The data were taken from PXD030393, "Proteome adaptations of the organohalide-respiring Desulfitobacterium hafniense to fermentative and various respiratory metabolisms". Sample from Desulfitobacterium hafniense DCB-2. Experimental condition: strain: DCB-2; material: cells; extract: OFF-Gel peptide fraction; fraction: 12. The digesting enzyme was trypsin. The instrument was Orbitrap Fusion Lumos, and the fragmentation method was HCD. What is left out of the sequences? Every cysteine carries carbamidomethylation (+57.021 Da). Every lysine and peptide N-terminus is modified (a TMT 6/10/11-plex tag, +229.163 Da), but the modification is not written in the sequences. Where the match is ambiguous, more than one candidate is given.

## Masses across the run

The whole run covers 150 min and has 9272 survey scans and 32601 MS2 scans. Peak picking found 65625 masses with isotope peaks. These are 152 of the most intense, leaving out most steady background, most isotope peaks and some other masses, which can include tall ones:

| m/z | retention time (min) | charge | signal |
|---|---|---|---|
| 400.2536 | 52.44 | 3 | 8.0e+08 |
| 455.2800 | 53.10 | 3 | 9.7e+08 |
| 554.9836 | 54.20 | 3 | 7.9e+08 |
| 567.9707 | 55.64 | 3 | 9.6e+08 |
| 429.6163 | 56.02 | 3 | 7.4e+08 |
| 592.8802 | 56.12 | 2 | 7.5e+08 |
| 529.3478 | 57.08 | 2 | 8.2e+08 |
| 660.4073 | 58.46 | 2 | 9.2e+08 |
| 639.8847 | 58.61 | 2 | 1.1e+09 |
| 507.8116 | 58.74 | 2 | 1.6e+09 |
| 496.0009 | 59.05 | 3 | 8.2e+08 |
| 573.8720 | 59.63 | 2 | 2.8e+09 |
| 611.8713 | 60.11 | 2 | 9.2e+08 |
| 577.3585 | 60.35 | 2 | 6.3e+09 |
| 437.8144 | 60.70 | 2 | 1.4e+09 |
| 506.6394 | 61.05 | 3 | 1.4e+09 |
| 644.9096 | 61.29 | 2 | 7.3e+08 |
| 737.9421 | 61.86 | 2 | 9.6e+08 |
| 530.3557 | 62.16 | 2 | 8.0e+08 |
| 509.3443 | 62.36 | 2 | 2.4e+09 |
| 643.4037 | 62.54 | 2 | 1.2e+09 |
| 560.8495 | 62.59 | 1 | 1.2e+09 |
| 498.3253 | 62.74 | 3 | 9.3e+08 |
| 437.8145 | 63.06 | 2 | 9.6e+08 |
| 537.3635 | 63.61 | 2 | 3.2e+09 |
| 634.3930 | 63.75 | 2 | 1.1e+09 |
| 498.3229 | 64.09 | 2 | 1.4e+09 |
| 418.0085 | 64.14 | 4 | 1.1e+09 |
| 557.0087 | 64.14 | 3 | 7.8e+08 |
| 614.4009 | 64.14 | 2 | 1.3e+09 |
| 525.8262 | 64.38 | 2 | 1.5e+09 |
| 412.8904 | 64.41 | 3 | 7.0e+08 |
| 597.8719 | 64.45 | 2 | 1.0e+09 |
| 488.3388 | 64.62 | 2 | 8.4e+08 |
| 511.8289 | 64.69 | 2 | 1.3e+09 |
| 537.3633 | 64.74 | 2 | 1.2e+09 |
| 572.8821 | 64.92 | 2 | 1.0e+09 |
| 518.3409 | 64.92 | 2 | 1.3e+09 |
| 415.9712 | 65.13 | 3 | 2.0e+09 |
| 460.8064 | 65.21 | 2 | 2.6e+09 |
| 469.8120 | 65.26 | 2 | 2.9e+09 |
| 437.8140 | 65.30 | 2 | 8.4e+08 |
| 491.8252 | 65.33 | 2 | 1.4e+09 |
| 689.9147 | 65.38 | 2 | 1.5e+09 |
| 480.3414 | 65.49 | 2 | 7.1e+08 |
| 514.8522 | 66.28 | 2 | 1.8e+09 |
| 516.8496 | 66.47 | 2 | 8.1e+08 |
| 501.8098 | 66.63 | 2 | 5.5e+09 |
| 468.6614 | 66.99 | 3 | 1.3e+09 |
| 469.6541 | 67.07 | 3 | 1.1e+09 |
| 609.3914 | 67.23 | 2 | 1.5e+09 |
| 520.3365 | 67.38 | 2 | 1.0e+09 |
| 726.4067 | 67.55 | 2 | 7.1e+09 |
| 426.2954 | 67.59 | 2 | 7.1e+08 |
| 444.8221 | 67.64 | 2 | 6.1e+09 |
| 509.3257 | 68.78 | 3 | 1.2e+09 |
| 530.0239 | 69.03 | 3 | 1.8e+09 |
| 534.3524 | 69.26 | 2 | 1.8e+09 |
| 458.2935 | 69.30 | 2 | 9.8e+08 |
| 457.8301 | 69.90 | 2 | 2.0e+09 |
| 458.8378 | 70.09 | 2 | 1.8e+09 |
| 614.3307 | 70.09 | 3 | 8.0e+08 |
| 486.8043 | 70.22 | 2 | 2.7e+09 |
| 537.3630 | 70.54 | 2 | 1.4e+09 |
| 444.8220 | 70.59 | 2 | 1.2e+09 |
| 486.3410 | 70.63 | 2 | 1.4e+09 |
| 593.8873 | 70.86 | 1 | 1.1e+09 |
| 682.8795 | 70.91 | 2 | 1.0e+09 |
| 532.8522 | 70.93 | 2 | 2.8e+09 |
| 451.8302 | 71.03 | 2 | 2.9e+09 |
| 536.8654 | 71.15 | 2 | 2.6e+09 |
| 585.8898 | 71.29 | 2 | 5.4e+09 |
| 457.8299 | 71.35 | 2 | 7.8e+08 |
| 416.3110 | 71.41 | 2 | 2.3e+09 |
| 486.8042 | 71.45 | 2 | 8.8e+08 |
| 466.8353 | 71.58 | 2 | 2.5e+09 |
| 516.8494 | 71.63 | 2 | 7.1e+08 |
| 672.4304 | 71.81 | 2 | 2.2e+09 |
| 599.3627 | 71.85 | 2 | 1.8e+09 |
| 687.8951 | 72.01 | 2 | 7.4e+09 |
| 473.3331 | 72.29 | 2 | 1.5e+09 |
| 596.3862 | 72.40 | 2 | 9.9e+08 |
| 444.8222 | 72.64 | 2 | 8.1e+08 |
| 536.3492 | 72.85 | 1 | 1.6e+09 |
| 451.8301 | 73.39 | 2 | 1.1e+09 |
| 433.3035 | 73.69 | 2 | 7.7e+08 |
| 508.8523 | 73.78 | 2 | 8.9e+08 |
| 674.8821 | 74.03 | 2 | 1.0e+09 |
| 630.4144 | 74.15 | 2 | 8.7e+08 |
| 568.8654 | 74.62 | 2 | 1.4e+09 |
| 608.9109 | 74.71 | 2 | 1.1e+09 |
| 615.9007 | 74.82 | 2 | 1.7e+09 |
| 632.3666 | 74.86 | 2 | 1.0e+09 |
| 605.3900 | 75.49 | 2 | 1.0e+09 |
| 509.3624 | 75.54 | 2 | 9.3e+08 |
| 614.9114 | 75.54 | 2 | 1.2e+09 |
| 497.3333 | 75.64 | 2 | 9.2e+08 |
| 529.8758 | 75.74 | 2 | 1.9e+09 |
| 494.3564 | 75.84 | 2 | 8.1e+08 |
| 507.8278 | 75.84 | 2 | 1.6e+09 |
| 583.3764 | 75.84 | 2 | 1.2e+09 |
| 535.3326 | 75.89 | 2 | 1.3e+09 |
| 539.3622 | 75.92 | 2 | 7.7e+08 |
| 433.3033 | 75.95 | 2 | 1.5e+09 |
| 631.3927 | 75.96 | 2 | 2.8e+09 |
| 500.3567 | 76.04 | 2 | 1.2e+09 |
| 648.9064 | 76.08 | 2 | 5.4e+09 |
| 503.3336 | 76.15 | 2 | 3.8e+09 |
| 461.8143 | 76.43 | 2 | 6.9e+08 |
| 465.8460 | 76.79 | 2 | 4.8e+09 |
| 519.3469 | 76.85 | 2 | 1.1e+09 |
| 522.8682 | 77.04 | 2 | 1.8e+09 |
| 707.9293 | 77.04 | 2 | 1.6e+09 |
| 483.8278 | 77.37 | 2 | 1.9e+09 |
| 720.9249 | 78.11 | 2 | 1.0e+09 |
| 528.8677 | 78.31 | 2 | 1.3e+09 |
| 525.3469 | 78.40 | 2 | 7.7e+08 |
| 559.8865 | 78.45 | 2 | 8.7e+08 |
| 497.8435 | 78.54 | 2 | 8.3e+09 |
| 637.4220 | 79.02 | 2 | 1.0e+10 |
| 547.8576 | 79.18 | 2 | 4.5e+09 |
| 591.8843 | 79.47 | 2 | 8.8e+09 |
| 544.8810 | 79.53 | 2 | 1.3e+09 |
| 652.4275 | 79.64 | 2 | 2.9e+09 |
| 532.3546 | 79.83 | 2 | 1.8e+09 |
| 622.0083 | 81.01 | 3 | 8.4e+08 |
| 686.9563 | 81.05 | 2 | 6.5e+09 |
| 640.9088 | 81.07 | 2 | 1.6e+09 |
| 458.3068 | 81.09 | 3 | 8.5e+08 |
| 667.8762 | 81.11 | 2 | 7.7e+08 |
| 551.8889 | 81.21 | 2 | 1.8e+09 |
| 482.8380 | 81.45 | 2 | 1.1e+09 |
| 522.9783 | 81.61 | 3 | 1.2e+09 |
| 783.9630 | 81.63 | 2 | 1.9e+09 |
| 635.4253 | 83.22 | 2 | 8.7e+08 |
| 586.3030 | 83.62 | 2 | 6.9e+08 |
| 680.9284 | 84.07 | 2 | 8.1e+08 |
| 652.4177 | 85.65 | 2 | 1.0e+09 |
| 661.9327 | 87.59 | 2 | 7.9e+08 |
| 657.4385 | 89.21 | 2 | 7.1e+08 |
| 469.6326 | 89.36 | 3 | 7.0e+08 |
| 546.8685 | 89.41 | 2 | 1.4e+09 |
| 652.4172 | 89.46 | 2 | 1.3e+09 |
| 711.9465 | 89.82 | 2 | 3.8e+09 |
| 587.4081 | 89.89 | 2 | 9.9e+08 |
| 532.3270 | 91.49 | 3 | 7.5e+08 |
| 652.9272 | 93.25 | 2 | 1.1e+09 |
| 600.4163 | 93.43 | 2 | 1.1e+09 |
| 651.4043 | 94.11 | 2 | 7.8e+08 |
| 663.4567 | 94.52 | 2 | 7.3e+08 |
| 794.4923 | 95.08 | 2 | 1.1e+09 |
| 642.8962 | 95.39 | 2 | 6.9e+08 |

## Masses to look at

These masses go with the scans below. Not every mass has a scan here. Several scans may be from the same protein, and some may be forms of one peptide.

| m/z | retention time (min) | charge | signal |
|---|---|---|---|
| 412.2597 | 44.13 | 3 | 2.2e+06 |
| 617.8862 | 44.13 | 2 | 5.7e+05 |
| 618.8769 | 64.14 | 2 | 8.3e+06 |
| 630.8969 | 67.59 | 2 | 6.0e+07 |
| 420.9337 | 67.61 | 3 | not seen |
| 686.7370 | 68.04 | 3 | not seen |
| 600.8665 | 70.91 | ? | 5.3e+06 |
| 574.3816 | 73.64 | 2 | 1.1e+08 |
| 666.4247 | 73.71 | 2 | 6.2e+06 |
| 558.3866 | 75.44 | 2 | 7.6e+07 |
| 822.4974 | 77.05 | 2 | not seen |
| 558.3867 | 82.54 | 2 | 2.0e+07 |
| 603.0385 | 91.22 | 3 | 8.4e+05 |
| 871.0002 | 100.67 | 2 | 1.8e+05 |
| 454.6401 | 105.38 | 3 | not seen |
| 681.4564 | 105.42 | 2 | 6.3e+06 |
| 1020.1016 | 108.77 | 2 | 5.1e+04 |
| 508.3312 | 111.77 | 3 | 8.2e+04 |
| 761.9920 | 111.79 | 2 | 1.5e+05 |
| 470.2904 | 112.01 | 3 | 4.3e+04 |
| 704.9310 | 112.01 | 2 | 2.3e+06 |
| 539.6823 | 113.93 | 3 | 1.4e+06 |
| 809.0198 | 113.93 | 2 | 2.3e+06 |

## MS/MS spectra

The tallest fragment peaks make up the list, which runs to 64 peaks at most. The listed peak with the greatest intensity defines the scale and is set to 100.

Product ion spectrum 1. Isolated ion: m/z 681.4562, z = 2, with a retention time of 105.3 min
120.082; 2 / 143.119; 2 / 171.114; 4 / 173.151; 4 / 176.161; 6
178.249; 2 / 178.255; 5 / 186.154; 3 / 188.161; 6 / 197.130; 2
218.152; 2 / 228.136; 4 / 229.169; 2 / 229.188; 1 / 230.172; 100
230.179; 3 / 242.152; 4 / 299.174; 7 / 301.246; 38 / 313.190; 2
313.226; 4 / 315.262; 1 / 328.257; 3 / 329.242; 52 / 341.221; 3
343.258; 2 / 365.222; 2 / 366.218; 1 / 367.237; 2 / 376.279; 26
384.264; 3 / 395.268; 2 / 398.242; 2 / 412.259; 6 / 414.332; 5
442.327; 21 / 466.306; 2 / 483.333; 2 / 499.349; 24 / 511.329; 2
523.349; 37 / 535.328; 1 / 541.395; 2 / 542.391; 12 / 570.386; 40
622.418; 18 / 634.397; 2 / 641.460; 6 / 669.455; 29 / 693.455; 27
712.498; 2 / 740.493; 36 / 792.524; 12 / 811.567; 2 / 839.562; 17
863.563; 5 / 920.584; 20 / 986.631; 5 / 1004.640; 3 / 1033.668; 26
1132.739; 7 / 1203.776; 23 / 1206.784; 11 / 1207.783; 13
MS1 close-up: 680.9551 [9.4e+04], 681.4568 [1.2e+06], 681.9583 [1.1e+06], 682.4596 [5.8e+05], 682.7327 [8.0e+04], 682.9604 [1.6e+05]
Interpreted peaks: 120.08: Imm-F, 143.12: int. LG-CO, 171.11: int. LG, 228.14: int. GAV, 230.17: intact tag, 242.15: int. LGA, 299.17: int. GAVA, 301.25: a1, 329.24: b1, 341.22: int. LGAV, 376.28: y1, 414.33: a2, 442.33: b2, 499.35: b3, 523.35: y2, 542.39: a4, 570.39: b4, 622.42: y3, 641.46: a5, 669.46: b5, 693.46: y4, 712.50: a6, 740.49: b6, 792.52: y5, 811.57: a7, 839.56: b7, 863.56: y6, 920.58: y7, 986.63: b8, 1033.67: y8
Ranked matches:
- VLGAVAVFK: 0.99
Protein: PAS modulated sigma54 specific transcriptional regulator, Fis family (Dhaf_2866, B8FXH0)

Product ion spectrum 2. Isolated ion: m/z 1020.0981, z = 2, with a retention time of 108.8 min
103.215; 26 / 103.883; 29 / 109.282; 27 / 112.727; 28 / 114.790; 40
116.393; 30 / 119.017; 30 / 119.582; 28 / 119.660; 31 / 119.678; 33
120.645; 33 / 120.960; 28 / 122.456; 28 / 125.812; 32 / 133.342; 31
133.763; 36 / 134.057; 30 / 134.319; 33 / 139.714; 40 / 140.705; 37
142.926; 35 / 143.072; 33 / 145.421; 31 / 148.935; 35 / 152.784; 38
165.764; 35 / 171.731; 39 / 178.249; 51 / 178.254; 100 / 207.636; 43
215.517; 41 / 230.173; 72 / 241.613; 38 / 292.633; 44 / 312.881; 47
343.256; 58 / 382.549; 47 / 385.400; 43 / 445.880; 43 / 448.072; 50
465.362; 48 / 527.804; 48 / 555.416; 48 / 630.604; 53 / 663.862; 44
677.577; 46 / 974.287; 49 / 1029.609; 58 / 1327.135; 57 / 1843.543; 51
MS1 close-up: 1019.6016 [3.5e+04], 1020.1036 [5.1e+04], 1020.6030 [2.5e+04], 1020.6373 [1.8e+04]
Interpreted peaks: none
Ranked matches: no confident match

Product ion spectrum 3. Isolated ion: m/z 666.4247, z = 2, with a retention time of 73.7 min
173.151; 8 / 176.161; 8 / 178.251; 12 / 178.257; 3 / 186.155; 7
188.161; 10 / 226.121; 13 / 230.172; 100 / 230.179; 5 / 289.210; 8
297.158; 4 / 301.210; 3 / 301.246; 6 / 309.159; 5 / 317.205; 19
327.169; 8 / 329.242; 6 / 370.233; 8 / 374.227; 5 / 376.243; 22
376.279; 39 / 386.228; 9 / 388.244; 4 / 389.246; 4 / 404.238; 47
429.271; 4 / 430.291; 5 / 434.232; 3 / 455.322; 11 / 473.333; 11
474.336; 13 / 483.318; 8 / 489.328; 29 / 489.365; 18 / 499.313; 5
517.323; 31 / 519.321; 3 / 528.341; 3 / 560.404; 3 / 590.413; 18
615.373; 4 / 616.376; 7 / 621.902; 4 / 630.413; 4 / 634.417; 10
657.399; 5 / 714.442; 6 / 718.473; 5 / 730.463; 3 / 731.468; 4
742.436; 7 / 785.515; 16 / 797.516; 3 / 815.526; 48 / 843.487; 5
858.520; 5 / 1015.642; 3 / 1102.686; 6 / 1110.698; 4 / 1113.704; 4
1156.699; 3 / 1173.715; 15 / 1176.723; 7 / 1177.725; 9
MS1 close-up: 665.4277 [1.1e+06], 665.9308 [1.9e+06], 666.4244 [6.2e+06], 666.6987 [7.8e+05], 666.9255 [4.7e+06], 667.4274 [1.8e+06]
Interpreted peaks: 226.12: int. PQ, 230.17: intact tag, 289.21: a1, 309.16: int. PQT-H2O, 317.21: b1, 327.17: int. PQT, 376.24: a2, 376.28: y1, 386.23: b2-H2O, 404.24: b2, 489.33: a3, 489.37: y2, 499.31: b3-H2O, 517.32: b3, 590.41: y3, 714.44: a5, 718.47: y4, 742.44: b5, 797.52: y5-H2O, 815.53: y5, 843.49: b6, 1015.64: y7
Ranked matches:
- SSLPQTLK: 0.99
Protein: PAS modulated sigma54 specific transcriptional regulator, Fis family (Dhaf_2866, B8FXH0)

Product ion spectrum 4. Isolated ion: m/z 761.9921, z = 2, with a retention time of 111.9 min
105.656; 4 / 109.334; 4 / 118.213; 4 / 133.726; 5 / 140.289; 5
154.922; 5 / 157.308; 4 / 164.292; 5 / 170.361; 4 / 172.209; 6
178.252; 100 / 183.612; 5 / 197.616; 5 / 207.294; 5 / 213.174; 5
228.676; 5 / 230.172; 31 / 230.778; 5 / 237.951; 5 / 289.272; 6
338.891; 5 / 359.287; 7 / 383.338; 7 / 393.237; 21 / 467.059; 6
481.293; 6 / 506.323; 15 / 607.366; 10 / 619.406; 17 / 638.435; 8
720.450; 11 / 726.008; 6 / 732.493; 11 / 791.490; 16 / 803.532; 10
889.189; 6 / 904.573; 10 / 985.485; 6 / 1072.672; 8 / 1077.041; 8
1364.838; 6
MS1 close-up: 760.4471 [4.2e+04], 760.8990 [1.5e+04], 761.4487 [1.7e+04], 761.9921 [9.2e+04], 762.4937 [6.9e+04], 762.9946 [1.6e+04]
Interpreted peaks: 230.17: intact tag, 393.24: b1, 506.32: b2, 607.37: y4, 619.41: b3, 720.45: y5, 732.49: b4, 791.49: y6, 803.53: b5, 904.57: y7, 1072.67: b8-H2O
Ranked matches:
- YLILALSSGK: 0.99
Protein: Formamidopyrimidine-DNA glycosylase (Dhaf_1266, B8G1A8)

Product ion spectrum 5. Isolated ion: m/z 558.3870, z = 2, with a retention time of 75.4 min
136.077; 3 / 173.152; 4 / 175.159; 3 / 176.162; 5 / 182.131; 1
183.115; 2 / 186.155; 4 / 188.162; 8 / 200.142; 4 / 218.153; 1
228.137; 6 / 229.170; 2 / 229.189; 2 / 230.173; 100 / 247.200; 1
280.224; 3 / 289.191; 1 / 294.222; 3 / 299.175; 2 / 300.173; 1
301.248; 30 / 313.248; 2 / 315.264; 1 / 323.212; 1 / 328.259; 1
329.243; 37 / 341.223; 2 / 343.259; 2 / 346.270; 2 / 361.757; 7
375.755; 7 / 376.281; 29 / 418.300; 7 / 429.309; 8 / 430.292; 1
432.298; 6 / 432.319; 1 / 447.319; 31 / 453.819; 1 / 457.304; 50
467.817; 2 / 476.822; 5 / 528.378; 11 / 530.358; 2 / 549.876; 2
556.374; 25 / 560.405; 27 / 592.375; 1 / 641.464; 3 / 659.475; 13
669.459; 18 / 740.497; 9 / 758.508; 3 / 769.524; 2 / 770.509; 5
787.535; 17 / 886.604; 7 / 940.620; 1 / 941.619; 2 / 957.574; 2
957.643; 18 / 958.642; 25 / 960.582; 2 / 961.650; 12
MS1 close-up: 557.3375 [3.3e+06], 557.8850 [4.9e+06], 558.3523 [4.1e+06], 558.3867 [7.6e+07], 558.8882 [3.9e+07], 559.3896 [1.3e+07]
Interpreted peaks: none
Ranked matches: not identified

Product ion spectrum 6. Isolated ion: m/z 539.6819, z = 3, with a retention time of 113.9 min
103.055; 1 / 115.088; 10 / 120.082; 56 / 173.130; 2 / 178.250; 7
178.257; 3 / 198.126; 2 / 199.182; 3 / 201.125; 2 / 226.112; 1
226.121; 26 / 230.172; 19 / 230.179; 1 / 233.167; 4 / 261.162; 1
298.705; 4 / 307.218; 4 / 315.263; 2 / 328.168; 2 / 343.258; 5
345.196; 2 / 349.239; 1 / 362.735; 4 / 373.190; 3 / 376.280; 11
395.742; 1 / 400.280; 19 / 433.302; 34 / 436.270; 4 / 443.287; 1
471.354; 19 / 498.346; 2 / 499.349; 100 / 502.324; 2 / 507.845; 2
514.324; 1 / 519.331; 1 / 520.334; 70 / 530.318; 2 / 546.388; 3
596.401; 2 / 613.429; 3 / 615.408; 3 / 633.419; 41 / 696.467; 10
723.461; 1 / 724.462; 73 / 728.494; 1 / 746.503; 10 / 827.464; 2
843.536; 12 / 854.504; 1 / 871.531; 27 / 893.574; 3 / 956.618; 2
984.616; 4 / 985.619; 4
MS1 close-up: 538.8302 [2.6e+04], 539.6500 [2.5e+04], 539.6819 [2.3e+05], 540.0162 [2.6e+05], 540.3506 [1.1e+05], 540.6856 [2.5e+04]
Interpreted peaks: 120.08: Imm-F, 173.13: int. LS-CO, 198.13: int. PQ-CO, 201.13: int. LS, 226.12: int. PQ, 230.17: intact tag, 233.17: int. FL-CO, 261.16: int. FL, 315.26: a1, 343.26: b1, 373.19: int. PQF, 376.28: y1, 400.28: b2, 433.30: y2, 471.35: a3, 499.35: b3, 502.32: y3-H2O, 520.33: y3, 596.40: b4, 615.41: y4-H2O, 633.42: y4, 696.47: a5, 724.46: b5, 728.49: y5-H2O, 746.50: y5, 843.54: a6, 854.50: b6-NH3, 871.53: b6, 893.57: y6, 956.62: a7, 984.62: b7, 985.62: b7 M+1
Ranked matches:
- LGVPQFLLSGK: 0.99
Protein: ABC transporter related (Dhaf_3252, B8G1L8)

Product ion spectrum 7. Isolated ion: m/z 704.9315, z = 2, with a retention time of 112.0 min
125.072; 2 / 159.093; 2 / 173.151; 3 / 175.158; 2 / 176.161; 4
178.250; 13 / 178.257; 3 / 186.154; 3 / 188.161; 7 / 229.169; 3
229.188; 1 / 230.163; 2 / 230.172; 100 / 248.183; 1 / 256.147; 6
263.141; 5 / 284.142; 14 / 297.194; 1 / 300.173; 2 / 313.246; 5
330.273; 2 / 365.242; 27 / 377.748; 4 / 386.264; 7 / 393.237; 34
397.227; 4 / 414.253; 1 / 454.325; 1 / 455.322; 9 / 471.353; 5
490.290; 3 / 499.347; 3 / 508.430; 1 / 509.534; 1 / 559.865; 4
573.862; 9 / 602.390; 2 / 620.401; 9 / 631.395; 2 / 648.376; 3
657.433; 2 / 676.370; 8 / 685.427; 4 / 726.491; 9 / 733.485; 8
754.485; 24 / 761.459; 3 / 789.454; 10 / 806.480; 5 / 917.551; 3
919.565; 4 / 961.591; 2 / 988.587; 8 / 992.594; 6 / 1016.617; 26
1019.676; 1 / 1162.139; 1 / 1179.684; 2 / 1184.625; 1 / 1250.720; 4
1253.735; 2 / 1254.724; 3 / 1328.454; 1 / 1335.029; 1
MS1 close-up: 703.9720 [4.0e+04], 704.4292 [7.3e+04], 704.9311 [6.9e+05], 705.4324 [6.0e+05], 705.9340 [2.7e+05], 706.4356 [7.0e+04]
Interpreted peaks: 159.09: Imm-W, 230.17: intact tag, 263.14: y2, 365.24: a1, 393.24: b1, 397.23: int. PWL, 490.29: b2, 573.86: b5(2+), 602.39: y3-H2O, 620.40: y3, 648.38: a3, 657.43: int. WLK, 676.37: b3, 733.49: y4, 754.49: int. PWLK, 761.46: a4, 789.45: b4, 919.57: y5, 1016.62: y6
Ranked matches:
- YPWLKPF: 0.95
Protein: ABC transporter related (Dhaf_3252, B8G1L8)

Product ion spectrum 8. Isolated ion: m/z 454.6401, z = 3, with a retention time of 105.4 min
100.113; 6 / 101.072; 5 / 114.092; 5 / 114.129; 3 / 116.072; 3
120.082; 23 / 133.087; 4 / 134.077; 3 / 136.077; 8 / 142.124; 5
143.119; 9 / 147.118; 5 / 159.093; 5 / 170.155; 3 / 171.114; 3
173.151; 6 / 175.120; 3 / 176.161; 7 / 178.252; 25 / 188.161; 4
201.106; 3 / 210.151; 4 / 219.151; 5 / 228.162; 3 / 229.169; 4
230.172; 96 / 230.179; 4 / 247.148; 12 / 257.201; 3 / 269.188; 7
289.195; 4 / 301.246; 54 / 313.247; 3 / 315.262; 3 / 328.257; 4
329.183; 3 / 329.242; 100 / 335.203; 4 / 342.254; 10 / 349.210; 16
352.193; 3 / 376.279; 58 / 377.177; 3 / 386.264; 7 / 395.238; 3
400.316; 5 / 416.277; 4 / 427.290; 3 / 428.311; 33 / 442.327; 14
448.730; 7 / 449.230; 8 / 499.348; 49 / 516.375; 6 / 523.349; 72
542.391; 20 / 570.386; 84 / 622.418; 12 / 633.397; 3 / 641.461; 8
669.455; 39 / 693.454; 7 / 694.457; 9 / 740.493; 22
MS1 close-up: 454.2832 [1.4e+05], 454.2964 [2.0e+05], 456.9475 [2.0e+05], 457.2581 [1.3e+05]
The same neutral mass as scan 1, in a different charge state and at about the same time. Shared peaks include that scan's b3, b4, b5, b6, y1, y2, y3 and y4.
Interpreted peaks: 120.08: Imm-F, 143.12: int. LG-CO, 171.11: int. LG, 219.15: int. VF-CO, 230.17: intact tag, 247.15: int. VF, 301.25: a1, 329.24: b1, 376.28: y1, 442.33: b2, 499.35: b3, 523.35: y2, 542.39: a4, 570.39: b4, 622.42: y3, 641.46: a5, 669.46: b5, 693.45: y4, 740.49: b6
Ranked matches:
- VLGAVAVFK: 0.99
Protein: PAS modulated sigma54 specific transcriptional regulator, Fis family (Dhaf_2866, B8FXH0)

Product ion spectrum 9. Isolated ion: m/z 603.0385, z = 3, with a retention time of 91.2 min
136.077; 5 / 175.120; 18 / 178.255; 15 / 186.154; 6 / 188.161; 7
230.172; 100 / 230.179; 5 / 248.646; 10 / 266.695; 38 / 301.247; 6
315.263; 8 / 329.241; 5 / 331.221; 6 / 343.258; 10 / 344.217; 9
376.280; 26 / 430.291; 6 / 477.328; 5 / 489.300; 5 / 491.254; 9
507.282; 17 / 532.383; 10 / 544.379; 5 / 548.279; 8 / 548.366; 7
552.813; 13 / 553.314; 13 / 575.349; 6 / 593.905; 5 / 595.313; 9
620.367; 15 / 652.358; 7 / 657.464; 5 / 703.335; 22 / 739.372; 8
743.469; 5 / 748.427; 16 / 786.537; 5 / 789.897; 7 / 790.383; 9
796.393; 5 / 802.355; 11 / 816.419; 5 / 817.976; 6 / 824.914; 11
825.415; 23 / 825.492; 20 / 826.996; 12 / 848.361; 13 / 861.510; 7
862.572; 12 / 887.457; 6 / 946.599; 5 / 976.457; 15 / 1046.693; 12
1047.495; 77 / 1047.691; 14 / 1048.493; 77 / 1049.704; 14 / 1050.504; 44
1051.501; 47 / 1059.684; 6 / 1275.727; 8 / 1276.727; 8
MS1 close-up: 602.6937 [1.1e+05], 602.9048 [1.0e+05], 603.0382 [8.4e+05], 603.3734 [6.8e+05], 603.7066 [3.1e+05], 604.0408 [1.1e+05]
Interpreted peaks: 136.08: Imm-Y, 175.12: y1, 230.17: intact tag, 266.70: y2(2+), 344.22: b1, 430.29: y5(2+), 507.28: b2, 532.38: y2, 620.37: b3, 743.47: y4-NH3, 748.43: b4, 861.51: b5, 946.60: y6, 1059.68: y7, 1275.73: b9, 1276.73: b9 M+1
Ranked matches:
- NYLQLSVLDKR: 0.99
Protein: Formamidopyrimidine-DNA glycosylase (Dhaf_1266, B8G1A8)

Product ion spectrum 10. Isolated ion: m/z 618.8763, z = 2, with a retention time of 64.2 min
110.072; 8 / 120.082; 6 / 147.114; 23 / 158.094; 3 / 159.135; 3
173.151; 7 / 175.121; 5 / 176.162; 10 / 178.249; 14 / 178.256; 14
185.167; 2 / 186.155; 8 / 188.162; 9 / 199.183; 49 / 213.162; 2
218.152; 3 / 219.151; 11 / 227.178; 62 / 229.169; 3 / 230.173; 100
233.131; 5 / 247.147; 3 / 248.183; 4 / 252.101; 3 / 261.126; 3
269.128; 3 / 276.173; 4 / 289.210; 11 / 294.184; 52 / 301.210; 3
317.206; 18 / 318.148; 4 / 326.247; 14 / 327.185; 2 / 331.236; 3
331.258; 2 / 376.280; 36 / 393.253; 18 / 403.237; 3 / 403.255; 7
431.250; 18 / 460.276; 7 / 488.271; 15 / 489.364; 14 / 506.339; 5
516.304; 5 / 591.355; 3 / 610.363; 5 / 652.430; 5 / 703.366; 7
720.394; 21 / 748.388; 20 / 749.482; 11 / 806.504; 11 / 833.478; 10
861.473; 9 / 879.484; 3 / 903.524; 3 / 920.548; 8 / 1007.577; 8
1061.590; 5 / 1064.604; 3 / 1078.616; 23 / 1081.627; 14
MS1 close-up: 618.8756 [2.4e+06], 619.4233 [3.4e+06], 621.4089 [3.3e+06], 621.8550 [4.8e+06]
Interpreted peaks: 230.17: intact tag, 269.13: int. NGP, 289.21: a1, 317.21: b1, 318.15: int. GPY, 376.28: y1, 403.26: a2, 431.25: b2, 460.28: a3, 488.27: b3, 489.36: y2, 610.36: parent-NH3(2+), 652.43: y3, 720.39: a5, 748.39: b5, 749.48: y4, 806.50: y5, 833.48: a6, 861.47: b6, 903.52: y6-NH3, 920.55: y6
Ranked matches:
- SNGPYIK: 0.99
Protein: PAS modulated sigma54 specific transcriptional regulator, Fis family (Dhaf_2866, B8FXH0)

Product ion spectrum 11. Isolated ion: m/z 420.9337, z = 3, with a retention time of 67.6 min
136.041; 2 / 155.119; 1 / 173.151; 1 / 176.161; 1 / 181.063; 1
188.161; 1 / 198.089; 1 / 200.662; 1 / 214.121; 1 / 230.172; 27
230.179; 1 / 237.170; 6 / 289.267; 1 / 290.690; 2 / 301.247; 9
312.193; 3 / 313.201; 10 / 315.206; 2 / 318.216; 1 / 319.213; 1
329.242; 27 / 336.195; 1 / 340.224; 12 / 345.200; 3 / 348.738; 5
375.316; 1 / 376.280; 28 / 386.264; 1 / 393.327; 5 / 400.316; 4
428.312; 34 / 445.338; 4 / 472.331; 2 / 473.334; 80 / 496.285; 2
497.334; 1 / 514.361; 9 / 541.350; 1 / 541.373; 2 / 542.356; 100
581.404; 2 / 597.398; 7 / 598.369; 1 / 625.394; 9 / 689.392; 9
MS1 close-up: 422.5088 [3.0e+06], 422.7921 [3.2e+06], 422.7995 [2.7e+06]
Interpreted peaks: 214.12: int. VN, 230.17: intact tag, 237.17: y2(2+), 301.25: a1, 329.24: b1, 376.28: y1, 400.32: a2, 428.31: b2, 473.33: y2, 514.36: a3, 542.36: b3, 625.39: b4-CH4SO, 689.39: b4
Ranked matches:
- VVNM(ox)VPK: 0.99
Protein: Band 7 protein (Dhaf_0815, B8FWZ2)

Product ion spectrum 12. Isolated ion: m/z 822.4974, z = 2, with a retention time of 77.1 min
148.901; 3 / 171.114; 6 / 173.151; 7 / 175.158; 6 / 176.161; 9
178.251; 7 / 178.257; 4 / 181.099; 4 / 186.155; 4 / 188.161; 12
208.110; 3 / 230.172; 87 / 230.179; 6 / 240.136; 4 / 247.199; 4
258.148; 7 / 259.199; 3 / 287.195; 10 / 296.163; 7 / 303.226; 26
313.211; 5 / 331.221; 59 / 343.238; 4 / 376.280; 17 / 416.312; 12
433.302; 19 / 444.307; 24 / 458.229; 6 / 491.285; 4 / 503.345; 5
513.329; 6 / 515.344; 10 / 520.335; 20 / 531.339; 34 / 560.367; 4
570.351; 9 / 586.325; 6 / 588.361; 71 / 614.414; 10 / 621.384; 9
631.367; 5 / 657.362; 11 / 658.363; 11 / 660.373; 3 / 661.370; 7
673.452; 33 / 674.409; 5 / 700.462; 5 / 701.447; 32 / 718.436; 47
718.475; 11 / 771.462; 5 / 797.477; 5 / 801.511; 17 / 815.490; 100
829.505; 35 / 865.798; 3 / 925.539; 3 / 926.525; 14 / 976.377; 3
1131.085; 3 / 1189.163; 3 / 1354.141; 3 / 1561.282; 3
Interpreted peaks: 171.11: int. GL, 230.17: intact tag, 240.14: int. ISG-H2O, 258.15: int. ISG, 296.16: int. PPT, 303.23: a1, 331.22: b1, 376.28: y1, 416.31: a2, 433.30: y2, 444.31: b2, 503.35: a3, 513.33: b3-H2O, 520.34: y3, 531.34: b3, 560.37: a4, 570.35: b4-H2O, 588.36: b4, 621.38: y4, 673.45: a5, 701.45: b5, 718.44: y5, 797.48: y6-H2O, 801.51: a6, 815.49: y6, 829.51: b6, 925.54: y7-H2O, 926.53: y7-NH3
Ranked matches:
- TISGLQPPTSGK: 0.99
Protein: ABC transporter related (Dhaf_3252, B8G1L8)

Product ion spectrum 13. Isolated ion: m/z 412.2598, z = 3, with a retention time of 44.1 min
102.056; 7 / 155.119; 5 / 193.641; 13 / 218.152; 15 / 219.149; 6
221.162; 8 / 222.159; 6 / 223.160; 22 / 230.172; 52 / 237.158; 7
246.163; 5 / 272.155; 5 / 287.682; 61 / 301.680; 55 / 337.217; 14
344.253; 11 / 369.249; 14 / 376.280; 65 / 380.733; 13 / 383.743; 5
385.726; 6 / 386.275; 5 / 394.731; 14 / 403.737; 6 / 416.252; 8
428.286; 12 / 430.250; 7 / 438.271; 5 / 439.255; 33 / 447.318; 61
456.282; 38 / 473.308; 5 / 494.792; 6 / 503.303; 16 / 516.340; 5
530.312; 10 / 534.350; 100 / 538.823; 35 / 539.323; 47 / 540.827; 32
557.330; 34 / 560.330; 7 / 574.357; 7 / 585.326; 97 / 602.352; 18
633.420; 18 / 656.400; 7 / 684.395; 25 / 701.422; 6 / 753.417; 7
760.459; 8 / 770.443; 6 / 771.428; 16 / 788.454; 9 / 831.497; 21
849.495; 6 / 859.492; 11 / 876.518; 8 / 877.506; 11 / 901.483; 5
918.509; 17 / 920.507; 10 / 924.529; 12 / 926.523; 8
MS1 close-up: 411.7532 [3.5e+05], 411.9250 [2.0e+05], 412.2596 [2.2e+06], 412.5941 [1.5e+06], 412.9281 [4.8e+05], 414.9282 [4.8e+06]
Interpreted peaks: 102.06: Imm-E, 193.64: b1(2+), 230.17: intact tag, 237.16: b2(2+), 301.68: b3(2+), 376.28: y1, 385.73: b5-H2O(2+), 386.28: b1, 394.73: b5(2+), 430.25: b6(2+), 447.32: y2, 456.28: b2-NH3, 473.31: b2, 516.34: y3-H2O, 534.35: y3, 574.36: a3, 585.33: b3-NH3, 602.35: b3, 633.42: y4, 684.40: b4-NH3, 701.42: b4, 760.46: a5, 770.44: b5-H2O, 771.43: b5-NH3, 788.45: b5, 831.50: a6, 849.50: y6, 859.49: b6
Ranked matches:
- RSEVSAK: 0.99
Protein: Band 7 protein (Dhaf_0815, B8FWZ2)

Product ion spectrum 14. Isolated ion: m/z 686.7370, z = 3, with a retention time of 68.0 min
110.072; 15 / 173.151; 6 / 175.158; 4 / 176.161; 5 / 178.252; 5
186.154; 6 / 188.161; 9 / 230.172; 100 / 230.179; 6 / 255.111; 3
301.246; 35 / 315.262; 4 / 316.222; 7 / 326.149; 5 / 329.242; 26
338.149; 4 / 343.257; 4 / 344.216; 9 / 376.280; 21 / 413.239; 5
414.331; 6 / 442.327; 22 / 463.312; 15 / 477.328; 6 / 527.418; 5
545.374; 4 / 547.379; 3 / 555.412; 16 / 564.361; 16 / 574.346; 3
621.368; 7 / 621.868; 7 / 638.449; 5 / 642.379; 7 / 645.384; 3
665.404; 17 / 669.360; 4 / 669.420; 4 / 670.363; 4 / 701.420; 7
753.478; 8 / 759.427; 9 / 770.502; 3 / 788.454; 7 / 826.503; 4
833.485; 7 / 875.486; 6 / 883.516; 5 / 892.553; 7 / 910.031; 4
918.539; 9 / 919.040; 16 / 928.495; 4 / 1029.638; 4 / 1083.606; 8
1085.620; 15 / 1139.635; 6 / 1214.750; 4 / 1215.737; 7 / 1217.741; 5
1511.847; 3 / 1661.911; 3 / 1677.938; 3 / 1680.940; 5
Interpreted peaks: 110.07: Imm-H, 230.17: intact tag, 301.25: a1, 326.15: int. SHT, 329.24: b1, 376.28: y1, 414.33: a2, 442.33: b2, 463.31: y2, 527.42: a3, 555.41: b3, 564.36: y3, 621.37: y9(2+), 621.87: y9(2+) M+1, 638.45: b4-CH4SO, 665.40: parent-CH4SO(3+), 670.36: y10-NH3(2+), 701.42: y4, 753.48: b5-CH4SO, 788.45: y5, 875.49: y6, 1085.62: y8
Ranked matches:
- VLLM(ox)DRPLSSHTSK: 0.99
Protein: ABC transporter related (Dhaf_3252, B8G1L8)

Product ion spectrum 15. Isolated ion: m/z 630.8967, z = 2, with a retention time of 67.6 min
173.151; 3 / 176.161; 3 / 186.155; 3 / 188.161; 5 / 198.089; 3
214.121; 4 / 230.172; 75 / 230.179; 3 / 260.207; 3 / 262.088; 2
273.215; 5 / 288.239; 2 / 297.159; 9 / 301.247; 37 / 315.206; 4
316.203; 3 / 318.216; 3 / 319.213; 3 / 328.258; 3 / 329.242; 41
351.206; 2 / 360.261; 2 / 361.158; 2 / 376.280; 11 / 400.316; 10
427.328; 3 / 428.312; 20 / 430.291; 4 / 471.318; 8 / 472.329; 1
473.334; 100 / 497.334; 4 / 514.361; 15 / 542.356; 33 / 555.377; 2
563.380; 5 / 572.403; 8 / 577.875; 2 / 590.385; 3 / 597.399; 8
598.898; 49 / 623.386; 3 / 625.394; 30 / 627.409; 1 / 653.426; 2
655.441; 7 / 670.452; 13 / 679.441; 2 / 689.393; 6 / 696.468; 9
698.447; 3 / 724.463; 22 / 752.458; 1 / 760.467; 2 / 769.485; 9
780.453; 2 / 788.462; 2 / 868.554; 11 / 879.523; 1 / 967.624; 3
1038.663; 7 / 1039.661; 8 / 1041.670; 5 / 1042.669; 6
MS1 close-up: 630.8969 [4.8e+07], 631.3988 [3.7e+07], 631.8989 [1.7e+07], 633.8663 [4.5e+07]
Same neutral mass as scan 11, at another charge and at about the same time. Recurring here: scan 11's b1, b2, b3, b4, y1 and y2.
Interpreted peaks: 214.12: int. VN, 230.17: intact tag, 262.09: int. NM(ox), 301.25: a1, 329.24: b1, 361.16: int. VNM(ox), 376.28: y1, 400.32: a2, 428.31: b2, 473.33: y2, 514.36: a3, 542.36: b3, 555.38: y3-NH3, 572.40: y3, 598.90: parent-CH4SO(2+), 625.39: b4-CH4SO, 655.44: y4-CH4SO, 689.39: b4, 724.46: b5-CH4SO, 760.47: a5, 769.49: y5-CH4SO, 788.46: b5, 868.55: y6-CH4SO
Ranked matches:
- VVNM(ox)VPK: 0.99
Protein: Band 7 protein (Dhaf_0815, B8FWZ2)

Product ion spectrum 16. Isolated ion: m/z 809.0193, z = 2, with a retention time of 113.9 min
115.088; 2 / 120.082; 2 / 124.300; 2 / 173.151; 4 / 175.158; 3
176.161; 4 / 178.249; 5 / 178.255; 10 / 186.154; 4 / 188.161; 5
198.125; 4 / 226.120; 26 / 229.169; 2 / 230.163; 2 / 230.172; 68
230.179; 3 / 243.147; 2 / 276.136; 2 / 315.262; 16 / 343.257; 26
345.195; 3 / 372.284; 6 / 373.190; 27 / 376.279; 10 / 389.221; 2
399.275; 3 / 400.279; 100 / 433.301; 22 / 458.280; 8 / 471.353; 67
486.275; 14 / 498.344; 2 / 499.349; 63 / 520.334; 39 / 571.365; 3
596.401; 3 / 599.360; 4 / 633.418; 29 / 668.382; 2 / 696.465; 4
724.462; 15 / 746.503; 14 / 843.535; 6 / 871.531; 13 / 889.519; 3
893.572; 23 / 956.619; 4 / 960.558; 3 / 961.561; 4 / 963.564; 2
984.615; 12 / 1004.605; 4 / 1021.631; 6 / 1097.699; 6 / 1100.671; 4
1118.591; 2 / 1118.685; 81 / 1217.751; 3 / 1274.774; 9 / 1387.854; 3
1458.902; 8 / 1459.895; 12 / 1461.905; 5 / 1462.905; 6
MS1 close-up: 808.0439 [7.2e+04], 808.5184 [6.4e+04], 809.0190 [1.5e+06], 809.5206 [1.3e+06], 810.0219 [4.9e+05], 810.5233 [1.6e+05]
Same neutral mass as scan 6, at another charge and at about the same time. Shared peaks include scan 6's b6, b7, y1, y2, y3, y4, y5 and y6.
Interpreted peaks: 120.08: Imm-F, 198.13: int. PQ-CO, 226.12: int. PQ, 230.17: intact tag, 276.14: int. QF, 315.26: a1, 343.26: b1, 372.28: a2, 373.19: int. PQF, 376.28: y1, 389.22: int. QFL, 400.28: b2, 433.30: y2, 471.35: a3, 486.28: int. PQFL, 499.35: b3, 520.33: y3, 596.40: b4, 599.36: int. PQFLL, 633.42: y4, 696.47: a5, 724.46: b5, 746.50: y5, 843.54: a6, 871.53: b6, 893.57: y6, 956.62: a7, 984.62: b7, 1004.61: y7-NH3, 1021.63: y7, 1097.70: b8, 1100.67: y8-H2O, 1118.69: y8, 1217.75: y9, 1274.77: y10
Ranked matches:
- LGVPQFLLSGK: 0.99
Protein: ABC transporter related (Dhaf_3252, B8G1L8)

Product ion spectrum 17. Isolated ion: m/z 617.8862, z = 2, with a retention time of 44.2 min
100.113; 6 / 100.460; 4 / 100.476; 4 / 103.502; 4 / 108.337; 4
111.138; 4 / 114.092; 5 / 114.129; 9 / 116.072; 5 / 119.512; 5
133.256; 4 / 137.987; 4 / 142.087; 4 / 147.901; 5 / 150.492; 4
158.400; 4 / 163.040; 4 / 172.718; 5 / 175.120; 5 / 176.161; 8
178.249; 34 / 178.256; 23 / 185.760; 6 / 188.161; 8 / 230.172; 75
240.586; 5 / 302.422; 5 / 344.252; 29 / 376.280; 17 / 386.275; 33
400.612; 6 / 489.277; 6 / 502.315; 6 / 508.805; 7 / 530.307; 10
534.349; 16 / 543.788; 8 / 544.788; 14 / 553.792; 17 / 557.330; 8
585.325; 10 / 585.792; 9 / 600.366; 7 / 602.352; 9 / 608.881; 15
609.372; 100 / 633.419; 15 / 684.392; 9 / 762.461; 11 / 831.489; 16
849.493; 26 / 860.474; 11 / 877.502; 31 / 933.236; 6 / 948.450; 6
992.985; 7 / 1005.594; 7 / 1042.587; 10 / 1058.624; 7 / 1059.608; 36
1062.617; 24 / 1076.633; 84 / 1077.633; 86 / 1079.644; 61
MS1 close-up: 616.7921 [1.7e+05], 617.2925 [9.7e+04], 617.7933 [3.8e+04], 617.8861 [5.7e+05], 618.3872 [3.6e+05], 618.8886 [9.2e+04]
The same neutral mass as scan 13, in a different charge state and at about the same time. Recurring here: that scan's b1, b3, y1, y3, y4 and y6.
Interpreted peaks: 230.17: intact tag, 376.28: y1, 386.28: b1, 534.35: y3, 585.33: b3-NH3, 602.35: b3, 608.88: parent-H2O(2+), 609.37: parent-NH3(2+), 633.42: y4, 684.39: b4-NH3, 762.46: y5, 831.49: y6-H2O, 849.49: y6
Ranked matches:
- RSEVSAK: 0.95
Protein: Band 7 protein (Dhaf_0815, B8FWZ2)

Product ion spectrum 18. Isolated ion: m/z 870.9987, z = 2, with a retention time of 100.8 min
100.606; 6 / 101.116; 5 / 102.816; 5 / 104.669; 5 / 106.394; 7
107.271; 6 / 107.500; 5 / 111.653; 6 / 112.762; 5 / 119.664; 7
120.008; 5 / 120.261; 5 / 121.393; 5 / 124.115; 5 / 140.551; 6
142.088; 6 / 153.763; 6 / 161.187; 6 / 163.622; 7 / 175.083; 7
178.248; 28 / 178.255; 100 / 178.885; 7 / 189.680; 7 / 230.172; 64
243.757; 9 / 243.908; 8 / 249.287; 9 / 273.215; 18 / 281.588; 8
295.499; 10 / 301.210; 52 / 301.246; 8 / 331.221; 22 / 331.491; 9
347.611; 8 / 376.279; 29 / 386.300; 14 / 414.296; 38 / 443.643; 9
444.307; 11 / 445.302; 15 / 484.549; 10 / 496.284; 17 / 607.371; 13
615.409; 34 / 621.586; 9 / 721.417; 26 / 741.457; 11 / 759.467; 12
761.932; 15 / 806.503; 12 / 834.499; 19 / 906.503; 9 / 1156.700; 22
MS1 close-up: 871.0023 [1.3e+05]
Interpreted peaks: none
Ranked matches: not identified

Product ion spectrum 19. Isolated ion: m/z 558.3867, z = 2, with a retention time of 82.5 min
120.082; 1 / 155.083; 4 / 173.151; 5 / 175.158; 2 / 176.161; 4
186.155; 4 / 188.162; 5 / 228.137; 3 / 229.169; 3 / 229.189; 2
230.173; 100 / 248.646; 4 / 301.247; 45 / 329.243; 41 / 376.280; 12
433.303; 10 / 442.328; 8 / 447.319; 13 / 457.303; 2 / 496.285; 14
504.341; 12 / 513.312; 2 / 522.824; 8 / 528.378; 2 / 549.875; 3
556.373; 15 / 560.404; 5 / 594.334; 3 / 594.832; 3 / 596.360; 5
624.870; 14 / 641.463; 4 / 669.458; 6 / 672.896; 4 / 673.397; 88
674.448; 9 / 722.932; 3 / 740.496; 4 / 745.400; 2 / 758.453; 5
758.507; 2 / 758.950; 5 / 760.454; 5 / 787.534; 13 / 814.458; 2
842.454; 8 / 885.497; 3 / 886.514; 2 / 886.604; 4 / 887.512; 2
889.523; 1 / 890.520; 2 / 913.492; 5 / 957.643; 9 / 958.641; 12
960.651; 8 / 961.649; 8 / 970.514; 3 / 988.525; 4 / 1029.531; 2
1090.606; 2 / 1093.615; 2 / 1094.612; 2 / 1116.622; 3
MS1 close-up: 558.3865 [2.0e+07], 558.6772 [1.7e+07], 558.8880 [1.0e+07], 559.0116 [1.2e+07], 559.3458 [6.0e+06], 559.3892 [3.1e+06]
Interpreted peaks: none
Ranked matches: not identified

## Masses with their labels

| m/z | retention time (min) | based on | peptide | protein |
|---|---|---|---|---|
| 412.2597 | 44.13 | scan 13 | RSEVSAK | Band 7 protein (B8FWZ2) |
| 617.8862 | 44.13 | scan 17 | RSEVSAK | Band 7 protein (B8FWZ2) |
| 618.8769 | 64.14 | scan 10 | SNGPYIK | PAS modulated sigma54 specific transcriptional regulator, Fis family (B8FXH0) |
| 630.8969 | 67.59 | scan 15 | VVNM(ox)VPK | Band 7 protein (B8FWZ2) |
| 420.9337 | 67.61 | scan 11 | VVNM(ox)VPK | Band 7 protein (B8FWZ2) |
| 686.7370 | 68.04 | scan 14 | VLLM(ox)DRPLSSHTSK | ABC transporter related (B8G1L8) |
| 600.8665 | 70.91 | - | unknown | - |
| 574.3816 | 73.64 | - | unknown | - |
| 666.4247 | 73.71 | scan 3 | SSLPQTLK | PAS modulated sigma54 specific transcriptional regulator, Fis family (B8FXH0) |
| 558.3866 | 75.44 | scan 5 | unknown | - |
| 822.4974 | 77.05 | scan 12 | TISGLQPPTSGK | ABC transporter related (B8G1L8) |
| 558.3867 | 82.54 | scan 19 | unknown | - |
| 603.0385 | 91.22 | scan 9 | NYLQLSVLDKR | Formamidopyrimidine-DNA glycosylase (B8G1A8) |
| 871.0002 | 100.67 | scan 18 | unknown | - |
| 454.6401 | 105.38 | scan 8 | VLGAVAVFK | PAS modulated sigma54 specific transcriptional regulator, Fis family (B8FXH0) |
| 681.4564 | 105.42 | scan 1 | VLGAVAVFK | PAS modulated sigma54 specific transcriptional regulator, Fis family (B8FXH0) |
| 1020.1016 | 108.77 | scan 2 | unknown | - |
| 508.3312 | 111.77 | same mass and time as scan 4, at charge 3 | YLILALSSGK | Formamidopyrimidine-DNA glycosylase (B8G1A8) |
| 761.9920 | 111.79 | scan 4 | YLILALSSGK | Formamidopyrimidine-DNA glycosylase (B8G1A8) |
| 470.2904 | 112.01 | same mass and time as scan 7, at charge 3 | YPWLKPF | ABC transporter related (B8G1L8) |
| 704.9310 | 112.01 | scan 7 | YPWLKPF | ABC transporter related (B8G1L8) |
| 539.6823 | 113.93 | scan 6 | LGVPQFLLSGK | ABC transporter related (B8G1L8) |
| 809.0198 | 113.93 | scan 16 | LGVPQFLLSGK | ABC transporter related (B8G1L8) |

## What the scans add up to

- Scans 1, 3, 8 and 10: 3 peptides of PAS modulated sigma54 specific transcriptional regulator, Fis family (Dhaf_2866, B8FXH0). These scans cover residues 230-238, 310-317 and 444-450 of its 703 residues.
- Scans 4 and 9: 2 peptides of Formamidopyrimidine-DNA glycosylase (Dhaf_1266, B8G1A8). These scans cover residues 12-22 and 59-68 of its 272 residues.
- Scans 6, 7, 12, 14 and 16: 4 peptides of ABC transporter related (Dhaf_3252, B8G1L8). These scans cover residues 48-73, 103-109 and 249-259 of its 259 residues.
- Scans 11, 13, 15 and 17: 2 peptides of Band 7 protein (Dhaf_0815, B8FWZ2). These scans cover residues 6-12 and 152-158 of its 278 residues.